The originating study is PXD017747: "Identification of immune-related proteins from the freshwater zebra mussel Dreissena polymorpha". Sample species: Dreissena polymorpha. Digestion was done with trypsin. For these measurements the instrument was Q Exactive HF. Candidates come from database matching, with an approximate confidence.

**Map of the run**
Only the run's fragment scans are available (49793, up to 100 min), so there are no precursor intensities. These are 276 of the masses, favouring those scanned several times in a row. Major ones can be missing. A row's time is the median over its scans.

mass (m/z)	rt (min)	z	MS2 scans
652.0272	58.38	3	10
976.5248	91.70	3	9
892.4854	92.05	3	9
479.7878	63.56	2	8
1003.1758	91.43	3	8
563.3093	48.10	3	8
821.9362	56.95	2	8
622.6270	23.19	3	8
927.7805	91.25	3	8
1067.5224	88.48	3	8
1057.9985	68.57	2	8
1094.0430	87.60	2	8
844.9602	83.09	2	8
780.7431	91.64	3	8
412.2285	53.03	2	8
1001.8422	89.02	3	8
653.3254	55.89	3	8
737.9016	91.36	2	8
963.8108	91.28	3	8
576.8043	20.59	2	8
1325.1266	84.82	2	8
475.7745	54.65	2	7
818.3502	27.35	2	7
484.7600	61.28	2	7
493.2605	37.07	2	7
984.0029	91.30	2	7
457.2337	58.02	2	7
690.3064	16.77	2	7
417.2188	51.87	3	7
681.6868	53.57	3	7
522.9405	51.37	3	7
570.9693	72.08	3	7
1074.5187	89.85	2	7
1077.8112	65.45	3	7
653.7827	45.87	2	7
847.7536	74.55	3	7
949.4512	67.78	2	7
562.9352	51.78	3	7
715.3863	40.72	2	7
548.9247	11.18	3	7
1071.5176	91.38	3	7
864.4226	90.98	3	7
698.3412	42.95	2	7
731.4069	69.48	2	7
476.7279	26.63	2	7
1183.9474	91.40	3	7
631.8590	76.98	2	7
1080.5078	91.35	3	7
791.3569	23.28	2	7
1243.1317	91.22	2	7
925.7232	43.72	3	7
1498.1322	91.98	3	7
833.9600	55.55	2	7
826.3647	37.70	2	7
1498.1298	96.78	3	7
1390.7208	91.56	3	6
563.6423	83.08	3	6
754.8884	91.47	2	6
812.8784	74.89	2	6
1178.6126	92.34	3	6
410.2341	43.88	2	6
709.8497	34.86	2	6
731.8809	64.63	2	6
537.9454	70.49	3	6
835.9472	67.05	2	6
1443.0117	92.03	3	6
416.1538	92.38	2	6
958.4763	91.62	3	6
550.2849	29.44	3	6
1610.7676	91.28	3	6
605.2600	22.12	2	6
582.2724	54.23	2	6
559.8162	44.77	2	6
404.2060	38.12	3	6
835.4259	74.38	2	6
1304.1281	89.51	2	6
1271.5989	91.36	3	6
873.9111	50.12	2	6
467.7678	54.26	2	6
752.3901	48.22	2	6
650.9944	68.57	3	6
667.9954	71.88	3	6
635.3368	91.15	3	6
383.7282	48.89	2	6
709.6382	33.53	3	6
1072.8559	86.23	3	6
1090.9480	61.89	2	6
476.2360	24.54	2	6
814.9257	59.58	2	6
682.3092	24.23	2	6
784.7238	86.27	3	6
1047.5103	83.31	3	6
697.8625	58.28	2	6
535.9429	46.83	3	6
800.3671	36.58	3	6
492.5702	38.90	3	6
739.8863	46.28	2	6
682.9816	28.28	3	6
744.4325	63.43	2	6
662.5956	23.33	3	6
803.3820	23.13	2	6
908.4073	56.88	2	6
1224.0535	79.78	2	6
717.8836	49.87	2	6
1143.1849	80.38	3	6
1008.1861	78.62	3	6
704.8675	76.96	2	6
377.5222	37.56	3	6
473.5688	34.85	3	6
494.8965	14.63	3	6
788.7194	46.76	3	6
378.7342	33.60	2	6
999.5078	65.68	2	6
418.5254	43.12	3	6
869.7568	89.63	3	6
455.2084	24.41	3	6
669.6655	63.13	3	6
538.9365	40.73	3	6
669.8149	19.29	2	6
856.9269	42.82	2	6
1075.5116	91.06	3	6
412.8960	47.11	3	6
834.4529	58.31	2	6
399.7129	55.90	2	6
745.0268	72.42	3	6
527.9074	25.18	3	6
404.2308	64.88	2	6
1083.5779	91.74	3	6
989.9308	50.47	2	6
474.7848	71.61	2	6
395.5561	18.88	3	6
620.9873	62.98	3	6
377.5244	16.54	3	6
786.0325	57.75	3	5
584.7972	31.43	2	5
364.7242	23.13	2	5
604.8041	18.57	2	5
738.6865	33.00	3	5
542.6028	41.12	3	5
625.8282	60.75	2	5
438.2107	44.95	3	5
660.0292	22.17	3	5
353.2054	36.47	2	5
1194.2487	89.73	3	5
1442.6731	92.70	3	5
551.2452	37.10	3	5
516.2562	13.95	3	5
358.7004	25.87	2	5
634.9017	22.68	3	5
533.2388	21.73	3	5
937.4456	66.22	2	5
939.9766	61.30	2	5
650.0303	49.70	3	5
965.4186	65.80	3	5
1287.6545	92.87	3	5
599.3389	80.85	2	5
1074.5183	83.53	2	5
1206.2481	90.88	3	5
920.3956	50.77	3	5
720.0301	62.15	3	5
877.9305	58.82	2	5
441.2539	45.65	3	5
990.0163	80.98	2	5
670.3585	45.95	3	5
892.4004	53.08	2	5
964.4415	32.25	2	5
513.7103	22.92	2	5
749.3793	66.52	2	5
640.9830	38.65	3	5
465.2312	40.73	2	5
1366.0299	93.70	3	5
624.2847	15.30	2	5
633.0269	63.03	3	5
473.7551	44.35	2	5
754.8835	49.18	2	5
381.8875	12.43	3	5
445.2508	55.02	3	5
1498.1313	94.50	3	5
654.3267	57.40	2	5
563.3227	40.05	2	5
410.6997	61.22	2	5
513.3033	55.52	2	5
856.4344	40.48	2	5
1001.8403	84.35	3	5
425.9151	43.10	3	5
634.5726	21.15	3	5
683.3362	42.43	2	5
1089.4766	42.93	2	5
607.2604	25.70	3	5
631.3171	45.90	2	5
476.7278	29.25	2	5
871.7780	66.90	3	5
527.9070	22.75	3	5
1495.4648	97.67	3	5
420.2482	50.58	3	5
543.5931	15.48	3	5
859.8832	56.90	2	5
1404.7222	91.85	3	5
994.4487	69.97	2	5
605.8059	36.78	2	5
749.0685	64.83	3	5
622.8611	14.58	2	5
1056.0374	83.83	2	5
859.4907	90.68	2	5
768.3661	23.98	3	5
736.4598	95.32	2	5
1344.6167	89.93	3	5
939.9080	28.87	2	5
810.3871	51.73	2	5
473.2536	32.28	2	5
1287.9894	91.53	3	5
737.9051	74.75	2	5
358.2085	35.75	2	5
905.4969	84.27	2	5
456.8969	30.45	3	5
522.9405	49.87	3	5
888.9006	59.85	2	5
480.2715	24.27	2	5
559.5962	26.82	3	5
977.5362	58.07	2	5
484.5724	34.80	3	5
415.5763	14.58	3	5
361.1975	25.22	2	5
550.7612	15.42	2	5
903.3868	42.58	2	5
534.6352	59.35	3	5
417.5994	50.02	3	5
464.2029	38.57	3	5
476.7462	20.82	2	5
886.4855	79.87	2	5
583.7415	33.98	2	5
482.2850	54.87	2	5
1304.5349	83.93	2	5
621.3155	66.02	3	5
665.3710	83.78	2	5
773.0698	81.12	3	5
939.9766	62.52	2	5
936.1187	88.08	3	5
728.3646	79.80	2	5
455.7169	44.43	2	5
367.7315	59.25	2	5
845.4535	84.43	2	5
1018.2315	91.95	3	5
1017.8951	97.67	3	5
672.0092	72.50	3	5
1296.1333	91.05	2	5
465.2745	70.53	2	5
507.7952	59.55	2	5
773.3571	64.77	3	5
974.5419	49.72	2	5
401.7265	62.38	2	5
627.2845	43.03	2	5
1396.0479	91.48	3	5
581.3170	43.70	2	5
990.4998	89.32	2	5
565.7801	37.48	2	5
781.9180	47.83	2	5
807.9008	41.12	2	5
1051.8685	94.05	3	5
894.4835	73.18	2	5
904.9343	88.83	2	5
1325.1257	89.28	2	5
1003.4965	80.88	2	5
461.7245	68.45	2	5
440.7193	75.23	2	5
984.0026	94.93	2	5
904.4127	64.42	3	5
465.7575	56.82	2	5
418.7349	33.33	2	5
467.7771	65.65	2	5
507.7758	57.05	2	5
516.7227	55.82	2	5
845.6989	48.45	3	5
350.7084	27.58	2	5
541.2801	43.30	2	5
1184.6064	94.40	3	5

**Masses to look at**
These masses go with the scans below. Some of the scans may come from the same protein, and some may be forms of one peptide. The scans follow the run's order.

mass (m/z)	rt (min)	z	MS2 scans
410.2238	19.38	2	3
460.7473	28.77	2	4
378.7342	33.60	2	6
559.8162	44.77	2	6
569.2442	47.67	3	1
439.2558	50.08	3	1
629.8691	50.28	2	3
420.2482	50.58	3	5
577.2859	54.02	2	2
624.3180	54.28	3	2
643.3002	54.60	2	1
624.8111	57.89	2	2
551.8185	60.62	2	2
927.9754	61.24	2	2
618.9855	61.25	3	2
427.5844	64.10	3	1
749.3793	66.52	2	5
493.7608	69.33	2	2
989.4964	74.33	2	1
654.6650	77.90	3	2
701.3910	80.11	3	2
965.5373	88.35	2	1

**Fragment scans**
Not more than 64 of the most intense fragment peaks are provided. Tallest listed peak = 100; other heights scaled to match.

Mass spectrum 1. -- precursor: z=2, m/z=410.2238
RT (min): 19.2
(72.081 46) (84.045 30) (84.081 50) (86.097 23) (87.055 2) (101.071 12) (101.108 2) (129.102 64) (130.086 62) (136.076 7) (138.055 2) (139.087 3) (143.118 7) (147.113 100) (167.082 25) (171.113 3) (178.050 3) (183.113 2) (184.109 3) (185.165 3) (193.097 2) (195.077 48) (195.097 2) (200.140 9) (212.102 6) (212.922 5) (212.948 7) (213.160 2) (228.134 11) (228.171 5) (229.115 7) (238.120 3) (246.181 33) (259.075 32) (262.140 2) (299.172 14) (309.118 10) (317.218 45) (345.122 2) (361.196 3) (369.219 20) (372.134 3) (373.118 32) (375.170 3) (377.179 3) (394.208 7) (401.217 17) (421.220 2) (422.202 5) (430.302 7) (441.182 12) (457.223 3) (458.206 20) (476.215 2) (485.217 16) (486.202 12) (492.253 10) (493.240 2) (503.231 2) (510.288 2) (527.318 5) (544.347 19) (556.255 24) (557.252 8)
What each peak is: y1 +K 147.113; y2 +V 246.181; y3 +A 317.218; y4 +I 430.302; y5 +N 544.347; b4 503.231; y1-H2O 129.102; y1-NH3 130.086; y2-H2O 228.171; y5-NH3 527.318; b2-CH4SO 212.102; b2-NH3 259.075; b3-H2O 372.134; b3-NH3 373.118; b4-H2O 485.217; b4-NH3 486.202; b5-H2O 556.255; a1 101.071; prec-H2O²⁺ 401.217; AV-CO internal 143.118; AV internal 171.113; NI-CO internal 200.140; NI internal 228.134; NIA internal 299.172; M[+15.9949]NI internal 375.170; Imm-V 72.081; Imm-Q-NH3 84.045; Imm-K-NH3 84.081; Imm-L/I 86.097; Imm-N 87.055; Imm-K 101.108
Interpretation: QM[+15.9949]NIAVK
Est. probability: 0.99

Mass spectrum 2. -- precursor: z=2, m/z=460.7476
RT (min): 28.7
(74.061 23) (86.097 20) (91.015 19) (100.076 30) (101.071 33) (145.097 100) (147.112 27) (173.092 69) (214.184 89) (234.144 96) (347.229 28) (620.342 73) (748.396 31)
What each peak is: y1 +K 147.112; y2 +S 234.144; y3 +L 347.229; y5 +C[+57.0215]L 620.342; y6 +Q 748.396; b2 +AT 173.092; a2 145.097; Imm-T 74.061; Imm-L/I 86.097; Imm-Q 101.071
Interpretation: ATQC[+57.0215]LLSK
Est. probability: 0.99

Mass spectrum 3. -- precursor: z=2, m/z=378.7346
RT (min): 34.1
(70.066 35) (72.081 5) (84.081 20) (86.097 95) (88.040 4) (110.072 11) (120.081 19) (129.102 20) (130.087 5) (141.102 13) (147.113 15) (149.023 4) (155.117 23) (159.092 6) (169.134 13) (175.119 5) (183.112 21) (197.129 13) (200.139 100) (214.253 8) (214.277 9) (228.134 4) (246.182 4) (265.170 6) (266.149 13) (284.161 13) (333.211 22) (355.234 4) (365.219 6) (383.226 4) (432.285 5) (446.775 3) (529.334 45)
What each peak is: y1 +K 147.113; y2 +V 246.182; y3 +S 333.211; y4 +V 432.285; y5 +P 529.334; y5²⁺ 265.170; b2 +NI 228.134; y1-H2O 129.102; y1-NH3 130.087; a2 200.139; PV-CO internal 169.134; PV internal 197.129; PVS-H2O internal 266.149; PVS internal 284.161; PVSV internal 383.226; Imm-P 70.066; Imm-V 72.081; Imm-K-NH3 84.081; Imm-L/I 86.097
Interpretation: NIPVSVK
Est. probability: 0.85

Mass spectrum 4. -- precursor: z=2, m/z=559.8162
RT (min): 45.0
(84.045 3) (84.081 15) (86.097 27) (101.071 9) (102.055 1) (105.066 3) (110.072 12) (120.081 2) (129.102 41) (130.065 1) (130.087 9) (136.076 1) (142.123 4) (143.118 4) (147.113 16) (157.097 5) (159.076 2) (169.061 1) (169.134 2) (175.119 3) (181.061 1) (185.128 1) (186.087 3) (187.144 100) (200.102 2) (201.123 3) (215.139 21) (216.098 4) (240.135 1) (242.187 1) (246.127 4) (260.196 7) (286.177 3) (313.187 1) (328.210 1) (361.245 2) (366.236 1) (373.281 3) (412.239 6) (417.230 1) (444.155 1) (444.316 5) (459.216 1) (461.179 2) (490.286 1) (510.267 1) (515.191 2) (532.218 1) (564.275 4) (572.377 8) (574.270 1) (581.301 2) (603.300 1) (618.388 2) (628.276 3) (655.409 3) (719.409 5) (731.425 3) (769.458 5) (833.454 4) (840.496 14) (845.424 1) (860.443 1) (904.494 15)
What each peak is: y1 +K 147.113; y2 +I 260.196; y3 +L 373.281; y4 +A 444.316; y6 +GA 572.377; y7 +M[+15.9949] 719.409; y8 +N 833.454; y8²⁺ 417.230; y9 +A 904.494; b2 +TI 215.139; b3 +A 286.177; y1-H2O 129.102; y1-NH3 130.087; y2-H2O 242.187; y7-CH4SO 655.409; y8-CH4SO 769.458; y9-CH4SO 840.496; a2 187.144; IA internal 185.128; AN internal 186.087; GAA internal 200.102; GAAL internal 313.187; Imm-K-NH3 84.081; Imm-L/I 86.097
Interpretation: TIANM[+15.9949]GAALIK
Est. probability: 0.99

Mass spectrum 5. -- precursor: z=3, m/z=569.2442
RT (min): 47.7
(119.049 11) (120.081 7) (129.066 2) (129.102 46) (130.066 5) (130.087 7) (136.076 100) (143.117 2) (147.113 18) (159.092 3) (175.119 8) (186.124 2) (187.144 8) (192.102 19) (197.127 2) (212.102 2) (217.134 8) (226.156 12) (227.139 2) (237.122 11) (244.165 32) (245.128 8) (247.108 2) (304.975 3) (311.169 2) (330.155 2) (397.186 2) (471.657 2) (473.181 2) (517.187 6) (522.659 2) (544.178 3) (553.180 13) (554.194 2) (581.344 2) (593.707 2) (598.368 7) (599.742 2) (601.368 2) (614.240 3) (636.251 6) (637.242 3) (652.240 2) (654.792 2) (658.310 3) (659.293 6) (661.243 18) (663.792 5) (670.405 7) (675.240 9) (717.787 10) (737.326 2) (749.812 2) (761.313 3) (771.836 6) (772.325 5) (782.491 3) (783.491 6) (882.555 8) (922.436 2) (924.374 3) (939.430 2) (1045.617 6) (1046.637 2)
What each peak is: y1 +K 147.113; y2 +P 244.165; y5 +PFI 601.368; y8 +GQD[+37.9469] 939.430; y11²⁺ +SHY 663.792; y13²⁺ +TD 771.836; b9²⁺ 553.180; b11²⁺ +PF 675.240; y1-H2O 129.102; y1-NH3 130.087; y2-H2O 226.156; y2-NH3 227.139; y11-H2O²⁺ 654.792; b2-H2O 247.108; b9-H2O²⁺ 544.178; a2 237.122; PF-CO internal 217.134; PF internal 245.128; Imm-F 120.081; Imm-Y 136.076
Interpretation: YTDSHYGQDPFIPK, carrying a calcium ion in place of two protons (+37.947 Da) at an undetermined site
Est. probability: 0.90

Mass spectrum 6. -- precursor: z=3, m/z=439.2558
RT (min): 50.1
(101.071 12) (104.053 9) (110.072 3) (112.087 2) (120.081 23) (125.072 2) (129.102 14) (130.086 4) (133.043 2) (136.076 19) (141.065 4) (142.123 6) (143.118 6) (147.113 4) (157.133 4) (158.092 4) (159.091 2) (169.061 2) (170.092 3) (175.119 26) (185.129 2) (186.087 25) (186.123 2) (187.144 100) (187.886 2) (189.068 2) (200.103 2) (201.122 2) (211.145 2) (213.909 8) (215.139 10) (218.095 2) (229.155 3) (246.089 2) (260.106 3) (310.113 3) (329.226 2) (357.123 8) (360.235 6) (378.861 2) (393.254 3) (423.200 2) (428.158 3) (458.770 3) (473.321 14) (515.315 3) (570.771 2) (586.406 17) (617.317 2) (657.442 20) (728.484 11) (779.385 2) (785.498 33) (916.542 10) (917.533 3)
What each peak is: y1 +R 175.119; y2 +K[+57.0215] 360.235; y3 +I 473.321; y4 +L 586.406; y5 +A 657.442; y5²⁺ 329.226; y6 +A 728.484; y7 +G 785.498; y7²⁺ 393.254; y8 +M 916.542; y8²⁺ 458.770; b2 +TI 215.139; y1-NH3 158.092; a2 187.144; IA-CO internal 157.133; IA internal 185.129; AN internal 186.087; MG internal 189.068; GAA internal 200.103; NM-CO internal 218.095; NM internal 246.089; MGA internal 260.106; Imm-M 104.053; Imm-R-NH3 112.087
Interpretation: TIANMGAALIK[+57.0215]R
Est. probability: 0.90

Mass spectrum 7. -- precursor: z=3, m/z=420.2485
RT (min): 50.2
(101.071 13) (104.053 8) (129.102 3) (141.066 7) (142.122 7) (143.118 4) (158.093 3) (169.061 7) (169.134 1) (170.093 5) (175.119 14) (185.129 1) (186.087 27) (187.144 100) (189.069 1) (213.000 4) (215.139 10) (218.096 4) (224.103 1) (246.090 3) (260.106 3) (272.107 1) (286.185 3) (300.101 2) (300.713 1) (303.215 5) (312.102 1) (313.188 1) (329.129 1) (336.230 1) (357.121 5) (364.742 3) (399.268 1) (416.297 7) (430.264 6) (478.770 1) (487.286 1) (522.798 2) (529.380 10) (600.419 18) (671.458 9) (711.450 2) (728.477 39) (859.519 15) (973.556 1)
Compared with scan 6, this peptide measures about 57.02 Da lighter. The peaks in common include scan 6's b2 and y1. Shifted by that mass, divided by the ion's charge: scan 6's y2 to 303.215, y3 to 416.297, y4 to 529.380, y5 to 600.419, y5²⁺ to 300.713.
What each peak is: y1 +R 175.119; y2 +K 303.215; y3 +I 416.297; y4 +L 529.380; y5 +A 600.419; y5²⁺ 300.713; y6 +A 671.458; y6²⁺ 336.230; y7 +G 728.477; y7²⁺ 364.742; y8 +M 859.519; y8²⁺ 430.264; y9 +N 973.556; y9²⁺ 487.286; y10²⁺ +A 522.798; b2 +TI 215.139; y1-NH3 158.093; y2-NH3 286.185; y3-NH3 399.268; y7-NH3 711.450; y9-NH3²⁺ 478.770; a2 187.144; IA internal 185.129; AN internal 186.087; MG internal 189.069; NM-CO internal 218.096; NM internal 246.090; MGA internal 260.106; GAAL internal 313.188; Imm-M 104.053
Interpretation: TIANMGAALIKR
Est. probability: 0.99

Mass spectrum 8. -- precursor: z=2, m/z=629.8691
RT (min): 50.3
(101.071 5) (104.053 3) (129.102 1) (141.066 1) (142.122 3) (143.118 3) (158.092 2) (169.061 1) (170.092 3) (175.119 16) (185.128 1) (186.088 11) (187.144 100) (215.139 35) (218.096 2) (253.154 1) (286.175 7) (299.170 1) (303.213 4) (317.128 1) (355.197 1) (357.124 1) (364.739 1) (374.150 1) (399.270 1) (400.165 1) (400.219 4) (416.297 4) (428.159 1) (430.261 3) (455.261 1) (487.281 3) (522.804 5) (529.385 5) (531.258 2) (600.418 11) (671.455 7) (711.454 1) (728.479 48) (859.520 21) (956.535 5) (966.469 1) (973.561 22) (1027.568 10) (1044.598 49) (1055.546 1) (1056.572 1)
Same neutral mass as scan 7, at another charge and at about the same time. Recurring here: that scan's y6, y7, y7²⁺, y8, y8²⁺, y9, y9²⁺ and y10²⁺.
What each peak is: y1 +R 175.119; y2 +K 303.213; y3 +I 416.297; y4 +L 529.385; y5 +A 600.418; y6 +A 671.455; y7 +G 728.479; y7²⁺ 364.739; y8 +M 859.520; y8²⁺ 430.261; y9 +N 973.561; y9²⁺ 487.281; y10 +A 1044.598; y10²⁺ 522.804; b2 +TI 215.139; b3 +A 286.175; b4 +N 400.219; b5 +M 531.258; b10 956.535; y1-NH3 158.092; y3-NH3 399.270; y7-NH3 711.454; y10-NH3 1027.568; a2 187.144; IA internal 185.128; AN internal 186.088; IAN internal 299.170; ANM internal 317.128; ANMG internal 374.150; Imm-M 104.053
Interpretation: TIANMGAALIKR
Est. probability: 0.99

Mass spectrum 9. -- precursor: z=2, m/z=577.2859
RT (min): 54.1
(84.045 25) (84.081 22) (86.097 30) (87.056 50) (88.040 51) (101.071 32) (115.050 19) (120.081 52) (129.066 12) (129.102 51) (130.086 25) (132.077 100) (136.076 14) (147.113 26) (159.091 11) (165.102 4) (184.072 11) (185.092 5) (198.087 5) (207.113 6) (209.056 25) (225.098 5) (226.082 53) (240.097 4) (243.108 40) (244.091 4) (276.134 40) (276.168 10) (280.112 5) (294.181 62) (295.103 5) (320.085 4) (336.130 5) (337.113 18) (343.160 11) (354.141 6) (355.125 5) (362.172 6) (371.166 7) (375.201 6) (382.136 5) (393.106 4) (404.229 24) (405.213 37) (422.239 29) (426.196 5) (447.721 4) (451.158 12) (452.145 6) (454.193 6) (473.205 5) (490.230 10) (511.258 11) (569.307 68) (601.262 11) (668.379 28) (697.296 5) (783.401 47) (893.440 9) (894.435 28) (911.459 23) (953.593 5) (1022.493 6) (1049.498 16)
What each peak is: y1 +K 147.113; y2 +F 294.181; y3 +Q 422.239; y4 +F 569.307; y5 +V 668.379; y6 +D 783.401; y7 +Q 911.459; b2 +NQ 243.108; b3 +Q 371.166; y1-H2O 129.102; y1-NH3 130.086; y2-H2O 276.168; y3-H2O 404.229; y3-NH3 405.213; y7-NH3 894.435; y7-NH3²⁺ 447.721; y8-NH3 1022.493; y8-H2O²⁺ 511.258; b2-H2O 225.098; b2-NH3 226.082; b3-NH3 354.141; a1 87.056; QD internal 244.091; FQ internal 276.134; QDV internal 343.160; DVF internal 362.172; VFQ internal 375.201; QDVF internal 490.230; Imm-Q-NH3 84.045; Imm-K-NH3 84.081; Imm-D 88.040; Imm-Q 101.071; Imm-F 120.081
Interpretation: NQQDVFQFK
Est. probability: 0.99

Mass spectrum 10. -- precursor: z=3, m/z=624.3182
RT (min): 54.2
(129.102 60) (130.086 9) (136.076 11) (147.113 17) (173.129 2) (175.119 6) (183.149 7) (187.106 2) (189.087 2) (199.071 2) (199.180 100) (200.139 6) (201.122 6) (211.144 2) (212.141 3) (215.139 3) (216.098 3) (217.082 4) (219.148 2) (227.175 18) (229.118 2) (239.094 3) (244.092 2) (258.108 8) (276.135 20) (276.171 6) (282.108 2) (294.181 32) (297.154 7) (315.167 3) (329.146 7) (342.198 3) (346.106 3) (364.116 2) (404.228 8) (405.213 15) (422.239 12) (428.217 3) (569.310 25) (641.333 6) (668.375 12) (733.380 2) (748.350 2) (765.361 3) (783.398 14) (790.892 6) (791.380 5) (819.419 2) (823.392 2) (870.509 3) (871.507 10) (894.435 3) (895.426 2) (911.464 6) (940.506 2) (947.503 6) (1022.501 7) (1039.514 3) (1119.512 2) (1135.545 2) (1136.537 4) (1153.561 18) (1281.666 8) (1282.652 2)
Relative to scan 9, this peptide measures about 717.38 Da heavier. Recurring here: that scan's y1, y2, y3, y4, y5, y6 and y7.
What each peak is: y1 +K 147.113; y2 +F 294.181; y3 +Q 422.239; y4 +F 569.310; y5 +V 668.375; y6 +D 783.398; y7 +Q 911.464; y8 +Q 1039.514; y9 +N 1153.561; y10 +K 1281.666; y10²⁺ 641.333; y12²⁺ +TM[+15.9949] 765.361; b2 +LI 227.175; b3 +D 342.198; y1-H2O 129.102; y1-NH3 130.086; y2-H2O 276.171; y3-H2O 404.228; y3-NH3 405.213; y7-NH3 894.435; y8-NH3 1022.501; y9-H2O 1135.545; y9-NH3 1136.537; a2 199.180; DT-CO internal 189.087; DT-H2O internal 199.071; ID-CO internal 201.122; QD-CO internal 216.098; DT internal 217.082; ID internal 229.118; QD internal 244.092; M[+15.9949]K internal 276.135; DTM[+15.9949]-H2O internal 346.106; DTM[+15.9949] internal 364.116
Interpretation: LIDTM[+15.9949]KNQQDVFQFK
Est. probability: 0.99

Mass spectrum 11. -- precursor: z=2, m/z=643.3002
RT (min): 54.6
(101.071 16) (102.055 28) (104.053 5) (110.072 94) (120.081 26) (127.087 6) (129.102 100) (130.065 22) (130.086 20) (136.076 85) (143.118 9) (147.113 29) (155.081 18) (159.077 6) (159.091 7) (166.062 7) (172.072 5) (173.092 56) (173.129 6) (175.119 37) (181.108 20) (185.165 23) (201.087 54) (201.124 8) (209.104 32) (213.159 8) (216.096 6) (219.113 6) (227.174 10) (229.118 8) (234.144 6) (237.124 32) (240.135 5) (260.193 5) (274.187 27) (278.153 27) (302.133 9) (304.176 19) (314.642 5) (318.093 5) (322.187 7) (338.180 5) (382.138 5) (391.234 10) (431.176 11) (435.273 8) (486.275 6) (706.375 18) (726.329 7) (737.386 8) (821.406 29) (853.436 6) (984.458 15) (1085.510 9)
What each peak is: y1 +K 147.113; y2 +M 278.153; y3 +I 391.234; y6 +SDL 706.375; y7 +D 821.406; y8 +Y 984.458; y9 +T 1085.510; b2 +AE 201.087; b3 +T 302.133; y1-H2O 129.102; y1-NH3 130.086; a2 173.092; DSD internal 318.093; DSDL internal 431.176; Imm-E 102.055; Imm-M 104.053; Imm-Y 136.076
Interpretation: AETYDSDLIMK
Est. probability: 0.99

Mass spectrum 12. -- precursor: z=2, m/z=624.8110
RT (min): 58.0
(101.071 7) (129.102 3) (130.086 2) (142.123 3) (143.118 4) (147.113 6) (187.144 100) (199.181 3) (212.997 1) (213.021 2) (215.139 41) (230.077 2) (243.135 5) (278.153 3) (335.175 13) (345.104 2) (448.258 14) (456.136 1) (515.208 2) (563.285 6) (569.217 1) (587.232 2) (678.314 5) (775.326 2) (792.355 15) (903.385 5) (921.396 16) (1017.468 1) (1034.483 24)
What each peak is: y1 +K 147.113; y2 +M 278.153; y3 +G 335.175; y4 +L 448.258; y5 +D 563.285; y6 +D 678.314; y7 +N 792.355; y8 +E 921.396; y9 +L 1034.483; b2 +TL 215.139; y1-H2O 129.102; y1-NH3 130.086; y7-NH3 775.326; y8-H2O 903.385; a2 187.144; ND internal 230.077; LE internal 243.135; NDD internal 345.104
Interpretation: TLLENDDLGMK
Est. probability: 0.99

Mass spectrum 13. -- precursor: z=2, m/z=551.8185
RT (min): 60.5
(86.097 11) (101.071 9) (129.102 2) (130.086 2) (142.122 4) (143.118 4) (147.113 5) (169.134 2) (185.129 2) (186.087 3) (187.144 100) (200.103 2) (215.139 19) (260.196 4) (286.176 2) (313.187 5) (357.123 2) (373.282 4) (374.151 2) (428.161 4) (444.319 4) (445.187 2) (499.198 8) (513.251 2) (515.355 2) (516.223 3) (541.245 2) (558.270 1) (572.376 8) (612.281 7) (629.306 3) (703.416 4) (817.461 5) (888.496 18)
Against scan 4, the neutral mass is about 16.00 Da lighter. Recurring here: that scan's b2, b3, y1, y2, y3, y4 and y6. Shifted by that mass: that scan's y7 to 703.416, y8 to 817.461, y9 to 888.496.
What each peak is: y1 +K 147.113; y2 +I 260.196; y3 +L 373.282; y4 +A 444.319; y5 +A 515.355; y6 +G 572.376; y7 +M 703.416; y8 +N 817.461; y9 +A 888.496; b2 +TI 215.139; b3 +A 286.176; y1-H2O 129.102; y1-NH3 130.086; b5-H2O 513.251; a2 187.144; IA internal 185.129; AN internal 186.087; GAA internal 200.103; GAAL internal 313.187; ANMG internal 374.151; Imm-L/I 86.097
Interpretation: TIANMGAALIK
Est. probability: 0.99

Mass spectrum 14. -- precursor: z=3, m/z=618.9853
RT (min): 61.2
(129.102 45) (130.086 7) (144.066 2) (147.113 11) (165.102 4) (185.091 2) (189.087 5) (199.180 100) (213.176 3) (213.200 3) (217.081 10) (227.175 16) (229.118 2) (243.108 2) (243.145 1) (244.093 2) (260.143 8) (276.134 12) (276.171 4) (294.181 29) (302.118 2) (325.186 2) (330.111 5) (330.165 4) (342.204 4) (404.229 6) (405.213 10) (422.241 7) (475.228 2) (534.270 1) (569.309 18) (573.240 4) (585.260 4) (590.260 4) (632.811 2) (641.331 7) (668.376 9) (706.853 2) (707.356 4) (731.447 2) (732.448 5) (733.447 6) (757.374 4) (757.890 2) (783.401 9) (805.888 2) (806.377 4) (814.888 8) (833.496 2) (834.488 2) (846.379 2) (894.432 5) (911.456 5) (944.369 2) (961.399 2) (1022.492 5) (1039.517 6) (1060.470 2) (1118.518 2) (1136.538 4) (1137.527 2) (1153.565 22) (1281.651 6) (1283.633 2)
Compared with scan 10, the neutral mass is about 16.00 Da lighter. Recurring here: scan 10's y4, y5, y6, y7, y8, y9, y10 and y10²⁺. Moved by the same mass, divided by the ion's charge: that scan's y12²⁺ to 757.374.
What each peak is: y1 +K 147.113; y2 +F 294.181; y3 +Q 422.241; y4 +F 569.309; y5 +V 668.376; y6 +D 783.401; y7 +Q 911.456; y8 +Q 1039.517; y9 +N 1153.565; y10 +K 1281.651; y10²⁺ 641.331; y11²⁺ +M 706.853; y12²⁺ +T 757.374; y13²⁺ +D 814.888; b2 +LI 227.175; b3 +D 342.204; y1-H2O 129.102; y1-NH3 130.086; y2-H2O 276.171; y3-H2O 404.229; y3-NH3 405.213; y7-NH3 894.432; y8-NH3 1022.492; y9-NH3 1136.538; y10-NH3²⁺ 632.811; y13-H2O²⁺ 805.888; y13-NH3²⁺ 806.377; a2 199.180; DT-CO internal 189.087; DT internal 217.081; ID internal 229.118; NQ internal 243.108; KN internal 243.145; QD internal 244.093; MK internal 260.143; FQ internal 276.134; IDT internal 330.165; y11²⁺ isotope 707.356
Interpretation: LIDTMKNQQDVFQFK
Est. probability: 0.99

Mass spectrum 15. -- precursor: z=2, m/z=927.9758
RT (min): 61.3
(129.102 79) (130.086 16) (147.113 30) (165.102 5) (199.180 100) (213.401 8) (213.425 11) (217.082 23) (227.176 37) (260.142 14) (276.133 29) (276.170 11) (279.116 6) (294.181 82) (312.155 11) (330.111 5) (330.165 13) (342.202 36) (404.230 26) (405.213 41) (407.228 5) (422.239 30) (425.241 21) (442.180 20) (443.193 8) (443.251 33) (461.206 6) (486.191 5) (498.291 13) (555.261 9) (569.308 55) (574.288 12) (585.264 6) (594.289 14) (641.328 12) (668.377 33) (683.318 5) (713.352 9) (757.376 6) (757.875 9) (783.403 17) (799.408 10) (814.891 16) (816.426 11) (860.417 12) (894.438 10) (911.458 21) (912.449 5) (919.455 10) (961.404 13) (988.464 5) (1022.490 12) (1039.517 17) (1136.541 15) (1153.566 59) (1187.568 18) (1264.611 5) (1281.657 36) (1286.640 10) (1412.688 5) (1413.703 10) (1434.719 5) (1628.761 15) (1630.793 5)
The same neutral mass as scan 14, in a different charge state and at about the same time. The peaks in common include scan 14's y6, y7, y8, y9, y10, y10²⁺, y12²⁺ and y13²⁺.
What each peak is: y1 +K 147.113; y2 +F 294.181; y3 +Q 422.239; y4 +F 569.308; y5 +V 668.377; y6 +D 783.403; y7 +Q 911.458; y8 +Q 1039.517; y9 +N 1153.566; y10 +K 1281.657; y10²⁺ 641.328; y11 +M 1412.688; y12²⁺ +T 757.376; y13 +D 1628.761; y13²⁺ 814.891; b2 +LI 227.176; b3 +D 342.202; b4 +T 443.251; b5 +M 574.288; b7 +KN 816.426; b10 +QQD 1187.568; b10²⁺ 594.289; b11 +V 1286.640; y1-H2O 129.102; y1-NH3 130.086; y2-H2O 276.170; y3-H2O 404.230; y3-NH3 405.213; y7-NH3 894.438; y8-NH3 1022.490; y9-NH3 1136.541; b4-H2O 425.241; b7-NH3 799.408; a2 199.180; prec-NH3²⁺ 919.455; DT internal 217.082; MK internal 260.142; FQ internal 276.133; IDT-H2O internal 312.155; IDT internal 330.165; IDTM internal 461.206; NQQD internal 486.191; y12²⁺ isotope 757.875
Interpretation: LIDTMKNQQDVFQFK
Est. probability: 0.99

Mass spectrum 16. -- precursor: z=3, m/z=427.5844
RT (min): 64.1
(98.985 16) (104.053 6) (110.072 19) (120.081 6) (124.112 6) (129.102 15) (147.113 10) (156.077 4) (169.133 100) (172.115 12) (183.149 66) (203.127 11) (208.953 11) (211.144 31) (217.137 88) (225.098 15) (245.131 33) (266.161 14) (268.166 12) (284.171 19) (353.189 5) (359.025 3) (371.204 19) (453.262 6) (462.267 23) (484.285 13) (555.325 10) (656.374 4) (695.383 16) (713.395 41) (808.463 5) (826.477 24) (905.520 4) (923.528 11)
What each peak is: y1 +K 147.113; y2 +H 284.171; y3 +S 371.204; y4 +L 484.285; y5 +A 555.325; y6 +T 656.374; y7 +G 713.395; y8 +L 826.477; y9 +P 923.528; y9²⁺ 462.267; b2 +LM 245.131; y1-H2O 129.102; y2-H2O 266.161; y3-H2O 353.189; y7-H2O 695.383; y8-H2O 808.463; y9-H2O 905.520; y9-H2O²⁺ 453.262; a2 217.137; LP-CO internal 183.149; LP internal 211.144; SH internal 225.098; PLG internal 268.166; Imm-M 104.053; Imm-H 110.072
Interpretation: LMLPLGTALSHK
Est. probability: 0.99

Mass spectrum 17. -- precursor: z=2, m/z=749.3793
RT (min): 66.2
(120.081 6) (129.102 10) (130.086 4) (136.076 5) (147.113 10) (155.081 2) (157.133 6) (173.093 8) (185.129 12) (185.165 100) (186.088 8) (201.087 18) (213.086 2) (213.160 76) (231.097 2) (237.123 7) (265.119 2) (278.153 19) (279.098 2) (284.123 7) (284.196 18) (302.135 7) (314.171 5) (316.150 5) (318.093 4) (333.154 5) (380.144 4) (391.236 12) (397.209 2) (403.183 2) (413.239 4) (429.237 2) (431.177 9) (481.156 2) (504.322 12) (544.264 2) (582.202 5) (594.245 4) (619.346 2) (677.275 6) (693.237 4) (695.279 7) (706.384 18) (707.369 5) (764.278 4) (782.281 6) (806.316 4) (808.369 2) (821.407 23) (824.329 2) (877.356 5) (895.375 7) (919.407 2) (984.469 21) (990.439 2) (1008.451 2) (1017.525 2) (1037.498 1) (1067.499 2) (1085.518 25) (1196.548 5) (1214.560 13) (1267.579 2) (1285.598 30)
Relative to scan 11, the neutral mass is about 212.16 Da heavier. The peaks in common include scan 11's y1, y2, y3, y6, y7, y8 and y9. Moved by the same mass: scan 11's b2 to 413.239 (b4 here).
What each peak is: y1 +K 147.113; y2 +M 278.153; y3 +I 391.236; y4 +L 504.322; y5 +D 619.346; y6 +S 706.384; y7 +D 821.407; y8 +Y 984.469; y9 +T 1085.518; y10 +E 1214.560; y11 +A 1285.598; b2 +VL 213.160; b3 +A 284.196; b4 +E 413.239; y1-H2O 129.102; y1-NH3 130.086; y9-H2O 1067.499; y10-H2O 1196.548; y11-H2O 1267.579; a2 185.165; LA-CO internal 157.133; AE-CO internal 173.093; LA internal 185.129; AE internal 201.087; ET-H2O internal 213.086; ET internal 231.097; TY-CO internal 237.123; TY internal 265.119; YD internal 279.098; AET-H2O internal 284.123; AET internal 302.135; LAE internal 314.171; SDL internal 316.150; DSD internal 318.093; TYD internal 380.144; SDLI internal 429.237; DSDL internal 431.177; YDSD internal 481.156; Imm-Y 136.076
Interpretation: VLAETYDSDLIMK
Est. probability: 0.99

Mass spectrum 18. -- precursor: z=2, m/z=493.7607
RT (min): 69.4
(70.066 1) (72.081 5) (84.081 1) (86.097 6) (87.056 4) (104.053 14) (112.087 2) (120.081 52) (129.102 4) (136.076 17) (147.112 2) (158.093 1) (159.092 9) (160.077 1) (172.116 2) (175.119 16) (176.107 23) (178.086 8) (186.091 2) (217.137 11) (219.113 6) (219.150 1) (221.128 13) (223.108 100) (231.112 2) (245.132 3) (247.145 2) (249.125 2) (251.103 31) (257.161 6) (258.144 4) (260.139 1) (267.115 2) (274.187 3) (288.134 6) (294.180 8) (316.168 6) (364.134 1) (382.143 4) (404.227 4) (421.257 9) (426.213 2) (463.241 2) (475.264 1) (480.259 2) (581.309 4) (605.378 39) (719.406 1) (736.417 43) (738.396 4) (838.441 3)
What each peak is: y1 +R 175.119; y2 +V 274.187; y3 +F 421.257; y5 +LA 605.378; y6 +M 736.417; b2 +SY 251.103; b3 +M 382.143; y1-NH3 158.093; y2-NH3 257.161; y3-NH3 404.227; y4-NH3 475.264; b3-H2O 364.134; a2 223.108; ML-CO internal 217.137; AF internal 219.113; FV-CO internal 219.150; ML internal 245.132; FV internal 247.145; MLA internal 316.168; Imm-V 72.081; Imm-L/I 86.097; Imm-M 104.053; Imm-R-NH3 112.087; Imm-F 120.081; Imm-Y 136.076
Interpretation: SYMLAFVR
Est. probability: 0.98

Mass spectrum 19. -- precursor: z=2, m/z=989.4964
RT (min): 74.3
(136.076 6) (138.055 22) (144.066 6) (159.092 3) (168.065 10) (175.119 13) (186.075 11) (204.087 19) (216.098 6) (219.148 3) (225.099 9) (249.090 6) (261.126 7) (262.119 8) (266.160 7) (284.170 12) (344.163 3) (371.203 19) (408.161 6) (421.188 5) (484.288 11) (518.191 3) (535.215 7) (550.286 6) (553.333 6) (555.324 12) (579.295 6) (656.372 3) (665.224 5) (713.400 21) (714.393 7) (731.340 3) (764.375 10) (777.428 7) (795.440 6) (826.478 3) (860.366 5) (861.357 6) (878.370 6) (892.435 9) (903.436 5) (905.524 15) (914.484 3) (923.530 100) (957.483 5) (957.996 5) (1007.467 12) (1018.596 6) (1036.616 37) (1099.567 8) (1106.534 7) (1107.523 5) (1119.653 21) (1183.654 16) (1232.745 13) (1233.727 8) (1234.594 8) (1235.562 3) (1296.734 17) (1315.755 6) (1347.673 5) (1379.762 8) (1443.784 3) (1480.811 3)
Relative to scan 16, this peptide measures about 697.25 Da heavier. Shared peaks include scan 16's y2, y3, y4, y5, y6, y7, y8 and y9.
What each peak is: y2 +HK 284.170; y3 +S 371.203; y4 +L 484.288; y5 +A 555.324; y6 +T 656.372; y7 +G 713.400; y8 +L 826.478; y9 +P 923.530; y10 +L 1036.616; y11 +M[+15.9949] 1183.654; y12 +L 1296.734; b5 535.215; y2-H2O 266.160; y9-H2O 905.524; y10-H2O 1018.596; y11-CH4SO 1119.653; y13-CH4SO 1379.762; y14-CH4SO 1480.811; b5-NH3 518.191; b6-NH3 665.224; b7-CH4SO 731.340; b8-CH4SO 878.370; NT internal 216.098; SH internal 225.099; TM[+15.9949] internal 249.090; M[+15.9949]L internal 261.126; FN internal 262.119; M[+15.9949]LM[+15.9949] internal 408.161; PLGTAL internal 553.333
Interpretation: GDFNTM[+15.9949]LM[+15.9949]LPLGTALSHK
Est. probability: 0.99
Another precursor seems to contribute: LDTGSGTLQVDQPFVMDR/2 at m/z 989.98, with y1 175.119; y3 421.188; y6 764.375; y7 892.435; y8 1007.467; y9 1106.534; y10 1234.594; y11 1347.673

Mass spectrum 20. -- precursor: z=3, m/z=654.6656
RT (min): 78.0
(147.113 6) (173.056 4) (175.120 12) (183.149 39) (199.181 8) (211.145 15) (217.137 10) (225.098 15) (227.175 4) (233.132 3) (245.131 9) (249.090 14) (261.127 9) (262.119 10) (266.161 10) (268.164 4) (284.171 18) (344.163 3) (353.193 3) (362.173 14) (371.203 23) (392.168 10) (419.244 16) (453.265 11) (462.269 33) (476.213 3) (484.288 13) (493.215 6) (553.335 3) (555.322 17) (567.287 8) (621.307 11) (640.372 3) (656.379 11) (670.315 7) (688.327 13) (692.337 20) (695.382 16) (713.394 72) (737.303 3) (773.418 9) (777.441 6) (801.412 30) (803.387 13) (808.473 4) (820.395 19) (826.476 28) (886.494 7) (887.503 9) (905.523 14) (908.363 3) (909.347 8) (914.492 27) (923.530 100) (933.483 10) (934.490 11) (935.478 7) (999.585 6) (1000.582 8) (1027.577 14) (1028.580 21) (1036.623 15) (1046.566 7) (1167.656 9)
Relative to scan 19, the neutral mass is about 16.00 Da lighter. Shared peaks include scan 19's y3, y4, y5, y6, y7, y8, y9 and y10. Shifted by that mass: that scan's y11 to 1167.656.
What each peak is: y1 +K 147.113; y2 +H 284.171; y3 +S 371.203; y4 +L 484.288; y5 +A 555.322; y6 +T 656.379; y7 +G 713.394; y8 +L 826.476; y9 +P 923.530; y9²⁺ 462.269; y10 +L 1036.623; y11 +M 1167.656; b2 +GD 173.056; y2-H2O 266.161; y3-H2O 353.193; y7-H2O 695.382; y8-H2O 808.473; y9-H2O 905.523; y9-H2O²⁺ 453.265; b8-H2O 908.363; b8-NH3 909.347; LP-CO internal 183.149; LP internal 211.145; LM-CO internal 217.137; SH internal 225.098; M[+15.9949]L-CO internal 233.132; LM internal 245.131; TM[+15.9949] internal 249.090; M[+15.9949]L internal 261.127; FN internal 262.119; PLG internal 268.164; TM[+15.9949]L-H2O internal 344.163; TM[+15.9949]L internal 362.173; M[+15.9949]LM internal 392.168; TM[+15.9949]LM internal 493.215; PLGTAL internal 553.335
Interpretation: GDFNTM[+15.9949]LMLPLGTALSHK
Est. probability: 0.98
Another precursor seems to contribute: RVEESSILLLQASDMLR/3 at m/z 654.02, with y1 175.120; y3 419.244; y5 621.307; b6 688.327; y6 692.337; b7 801.412; y7 820.395; b8 914.492; y8 933.483; b9 1027.577; y9 1046.566

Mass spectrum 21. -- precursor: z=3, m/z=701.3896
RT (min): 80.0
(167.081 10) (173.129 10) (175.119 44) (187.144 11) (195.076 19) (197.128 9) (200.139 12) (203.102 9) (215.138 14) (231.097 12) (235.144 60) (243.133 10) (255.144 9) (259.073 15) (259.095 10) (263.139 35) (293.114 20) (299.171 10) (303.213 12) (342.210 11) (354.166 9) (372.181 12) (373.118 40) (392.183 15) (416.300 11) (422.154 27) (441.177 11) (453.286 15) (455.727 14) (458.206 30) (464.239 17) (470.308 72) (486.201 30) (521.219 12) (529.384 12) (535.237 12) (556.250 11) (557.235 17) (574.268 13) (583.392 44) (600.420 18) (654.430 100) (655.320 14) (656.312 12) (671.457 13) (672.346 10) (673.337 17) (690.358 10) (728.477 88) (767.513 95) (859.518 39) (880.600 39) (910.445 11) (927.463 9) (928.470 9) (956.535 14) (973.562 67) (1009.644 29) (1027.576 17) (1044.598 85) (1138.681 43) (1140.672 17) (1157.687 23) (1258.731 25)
Relative to scan 7, the neutral mass is about 843.42 Da heavier. Recurring here: scan 7's y2, y3, y4, y5, y6, y7, y8 and y9.
What each peak is: y1 +R 175.119; y2 +K 303.213; y3 +I 416.300; y4 +L 529.384; y5 +A 600.420; y6 +A 671.457; y7 +G 728.477; y8 +M 859.518; y9 +N 973.562; y10 +A 1044.598; y11 +I 1157.687; y12 +T 1258.731; b5 574.268; b6 +V 673.337; y3-NH3²⁺ 200.139; y5-NH3 583.392; y6-NH3 654.430; y9-NH3 956.535; y10-NH3 1027.576; b2-NH3 259.073; b3-NH3 373.118; b4-NH3 486.201; b5-H2O 556.250; b5-NH3 557.235; b6-H2O 655.320; b6-NH3 656.312; b8-H2O²⁺ 464.239; TI-CO internal 187.144; TI-H2O internal 197.128; TI internal 215.138; NIA internal 299.171
Interpretation: QM[+15.9949]NIAVK[+43.0058]TIANMGAALIKR
Est. probability: 0.90

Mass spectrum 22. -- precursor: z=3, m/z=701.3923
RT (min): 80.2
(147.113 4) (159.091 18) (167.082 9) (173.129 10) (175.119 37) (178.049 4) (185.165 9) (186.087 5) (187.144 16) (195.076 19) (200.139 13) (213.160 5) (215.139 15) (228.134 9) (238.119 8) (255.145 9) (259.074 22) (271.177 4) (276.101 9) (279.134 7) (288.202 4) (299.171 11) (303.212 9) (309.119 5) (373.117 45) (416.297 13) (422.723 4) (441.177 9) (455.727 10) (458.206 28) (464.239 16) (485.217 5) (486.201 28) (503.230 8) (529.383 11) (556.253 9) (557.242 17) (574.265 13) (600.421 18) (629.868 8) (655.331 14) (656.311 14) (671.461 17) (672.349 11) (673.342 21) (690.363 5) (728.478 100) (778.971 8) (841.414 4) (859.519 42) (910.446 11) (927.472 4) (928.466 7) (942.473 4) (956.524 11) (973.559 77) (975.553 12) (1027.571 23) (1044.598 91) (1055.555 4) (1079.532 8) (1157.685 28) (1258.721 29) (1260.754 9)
The same precursor as scan 21 and at about the same time. Shared peaks include that scan's y5, y6, y7, y8, y9, y10, y11 and y12.
What each peak is: y1 +R 175.119; y2 +K 303.212; y3 +I 416.297; y4 +L 529.383; y5 +A 600.421; y6 +A 671.461; y7 +G 728.478; y8 +M 859.519; y9 +N 973.559; y10 +A 1044.598; y11 +I 1157.685; y12 +T 1258.721; y12²⁺ 629.868; b2 +QM[+15.9949] 276.101; b4 +NI 503.230; b5 +A 574.265; b6 +V 673.342; b7²⁺ +K[+43.0058] 422.723; y3-NH3²⁺ 200.139; y9-NH3 956.524; y10-NH3 1027.571; b2-NH3 259.074; b3-NH3 373.117; b4-H2O 485.217; b4-NH3 486.201; b5-H2O 556.253; b5-NH3 557.242; b6-H2O 655.331; b6-NH3 656.311; b8-H2O 927.472; b8-NH3 928.466; b8-H2O²⁺ 464.239; AN internal 186.087; TI-CO internal 187.144; TI internal 215.139; NI internal 228.134; VK[+43.0058] internal 271.177; NIA internal 299.171
Interpretation: QM[+15.9949]NIAVK[+43.0058]TIANMGAALIKR
Est. probability: 0.90

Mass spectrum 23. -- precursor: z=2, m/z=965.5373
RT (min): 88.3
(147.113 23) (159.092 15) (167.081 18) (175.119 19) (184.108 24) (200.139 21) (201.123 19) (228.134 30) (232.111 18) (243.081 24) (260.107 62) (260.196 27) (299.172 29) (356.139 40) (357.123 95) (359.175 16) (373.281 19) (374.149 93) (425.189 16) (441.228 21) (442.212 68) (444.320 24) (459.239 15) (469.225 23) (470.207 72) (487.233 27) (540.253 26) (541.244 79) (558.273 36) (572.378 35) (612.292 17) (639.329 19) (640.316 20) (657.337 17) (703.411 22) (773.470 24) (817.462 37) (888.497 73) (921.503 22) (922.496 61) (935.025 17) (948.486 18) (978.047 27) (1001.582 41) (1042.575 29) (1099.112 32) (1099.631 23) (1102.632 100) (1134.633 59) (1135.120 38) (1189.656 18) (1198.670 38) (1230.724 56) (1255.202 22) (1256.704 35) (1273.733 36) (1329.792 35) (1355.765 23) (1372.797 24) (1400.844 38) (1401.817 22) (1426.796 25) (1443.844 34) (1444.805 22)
Relative to scan 13, the neutral mass is about 827.44 Da heavier. Recurring here: scan 13's y1, y2, y3, y4, y6, y7, y8 and y9. Moved by the same mass: that scan's b2 to 1042.575 (b9 here).
What each peak is: y1 +K 147.113; y2 +I 260.196; y3 +L 373.281; y4 +A 444.320; y6 +GA 572.378; y7 +M 703.411; y8 +N 817.462; y9 +A 888.497; y10 +I 1001.582; y11 +T 1102.632; y12 +K[+43.0058] 1273.733; y13 +V 1372.797; y14 +A 1443.844; b2 +QM 260.107; b3 +N 374.149; b4 +I 487.233; b5 +A 558.273; b6 +V 657.337; b9 +K[+43.0058]TI 1042.575; y12-NH3 1256.704; y13-NH3 1355.765; y14-NH3 1426.796; b2-NH3 243.081; b3-H2O 356.139; b3-NH3 357.123; b4-H2O 469.225; b4-NH3 470.207; b5-H2O 540.253; b5-NH3 541.244; b6-H2O 639.329; b6-NH3 640.316; a2 232.111; a4 459.239; NI-CO internal 200.139; NI internal 228.134; NIA internal 299.172; MNI internal 359.175
Interpretation: QMNIAVK[+43.0058]TIANMGAALIK
Est. probability: 0.90

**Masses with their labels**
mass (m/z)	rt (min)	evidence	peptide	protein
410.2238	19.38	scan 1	QM[+15.9949]NIAVK	Vitellogenin domain-containing protein (A0A9D4BFA6)
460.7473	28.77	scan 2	ATQC[+57.0215]LLSK	Vitellogenin domain-containing protein (A0A9D4BFA6)
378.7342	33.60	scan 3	NIPVSVK	Vitellogenin domain-containing protein (A0A9D4BFA6)
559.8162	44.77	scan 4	TIANM[+15.9949]GAALIK	Vitellogenin domain-containing protein (A0A9D4BFA6)
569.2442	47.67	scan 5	YTDSHYGQDPFIPK with a calcium ion in place of two protons (+37.947 Da); the site is not settled	Vitellogenin domain-containing protein (A0A9D4BFA6)
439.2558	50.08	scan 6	TIANMGAALIK[+57.0215]R	Vitellogenin domain-containing protein (A0A9D4BFA6)
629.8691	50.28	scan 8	TIANMGAALIKR	Vitellogenin domain-containing protein (A0A9D4BFA6)
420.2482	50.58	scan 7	TIANMGAALIKR	Vitellogenin domain-containing protein (A0A9D4BFA6)
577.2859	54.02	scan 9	NQQDVFQFK	Vitellogenin domain-containing protein (A0A9D4BFA6)
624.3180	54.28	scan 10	LIDTM[+15.9949]KNQQDVFQFK	Vitellogenin domain-containing protein (A0A9D4BFA6)
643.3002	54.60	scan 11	AETYDSDLIMK	Vitellogenin domain-containing protein (A0A9D4BFA6)
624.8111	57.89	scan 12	TLLENDDLGMK	Vitellogenin domain-containing protein (A0A9D4BFA6)
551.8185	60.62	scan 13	TIANMGAALIK	Vitellogenin domain-containing protein (A0A9D4BFA6)
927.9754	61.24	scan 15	LIDTMKNQQDVFQFK	Vitellogenin domain-containing protein (A0A9D4BFA6)
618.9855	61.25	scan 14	LIDTMKNQQDVFQFK	Vitellogenin domain-containing protein (A0A9D4BFA6)
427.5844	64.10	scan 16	LMLPLGTALSHK	Vitellogenin domain-containing protein (A0A9D4BFA6)
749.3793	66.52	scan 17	VLAETYDSDLIMK	Vitellogenin domain-containing protein (A0A9D4BFA6)
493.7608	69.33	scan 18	SYMLAFVR	Vitellogenin domain-containing protein (A0A9D4BFA6)
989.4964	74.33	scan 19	GDFNTM[+15.9949]LM[+15.9949]LPLGTALSHK	Vitellogenin domain-containing protein (A0A9D4BFA6)
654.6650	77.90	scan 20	GDFNTM[+15.9949]LMLPLGTALSHK	Vitellogenin domain-containing protein (A0A9D4BFA6)
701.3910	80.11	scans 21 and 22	QM[+15.9949]NIAVK[+43.0058]TIANMGAALIKR	Vitellogenin domain-containing protein (A0A9D4BFA6)
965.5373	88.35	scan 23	QMNIAVK[+43.0058]TIANMGAALIK	Vitellogenin domain-containing protein (A0A9D4BFA6)

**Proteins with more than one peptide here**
- Scans 1, 2, 3, 4, 5, 6, 7, 8, 9, 10, 11, 12, 13, 14, 15, 16, 17, 18, 19, 20, 21, 22 and 23: 16 peptides of Vitellogenin domain-containing protein (DPMN_192633, A0A9D4BFA6). These scans cover residues 453-470, 510-557 and 604-650 of its 1555 residues.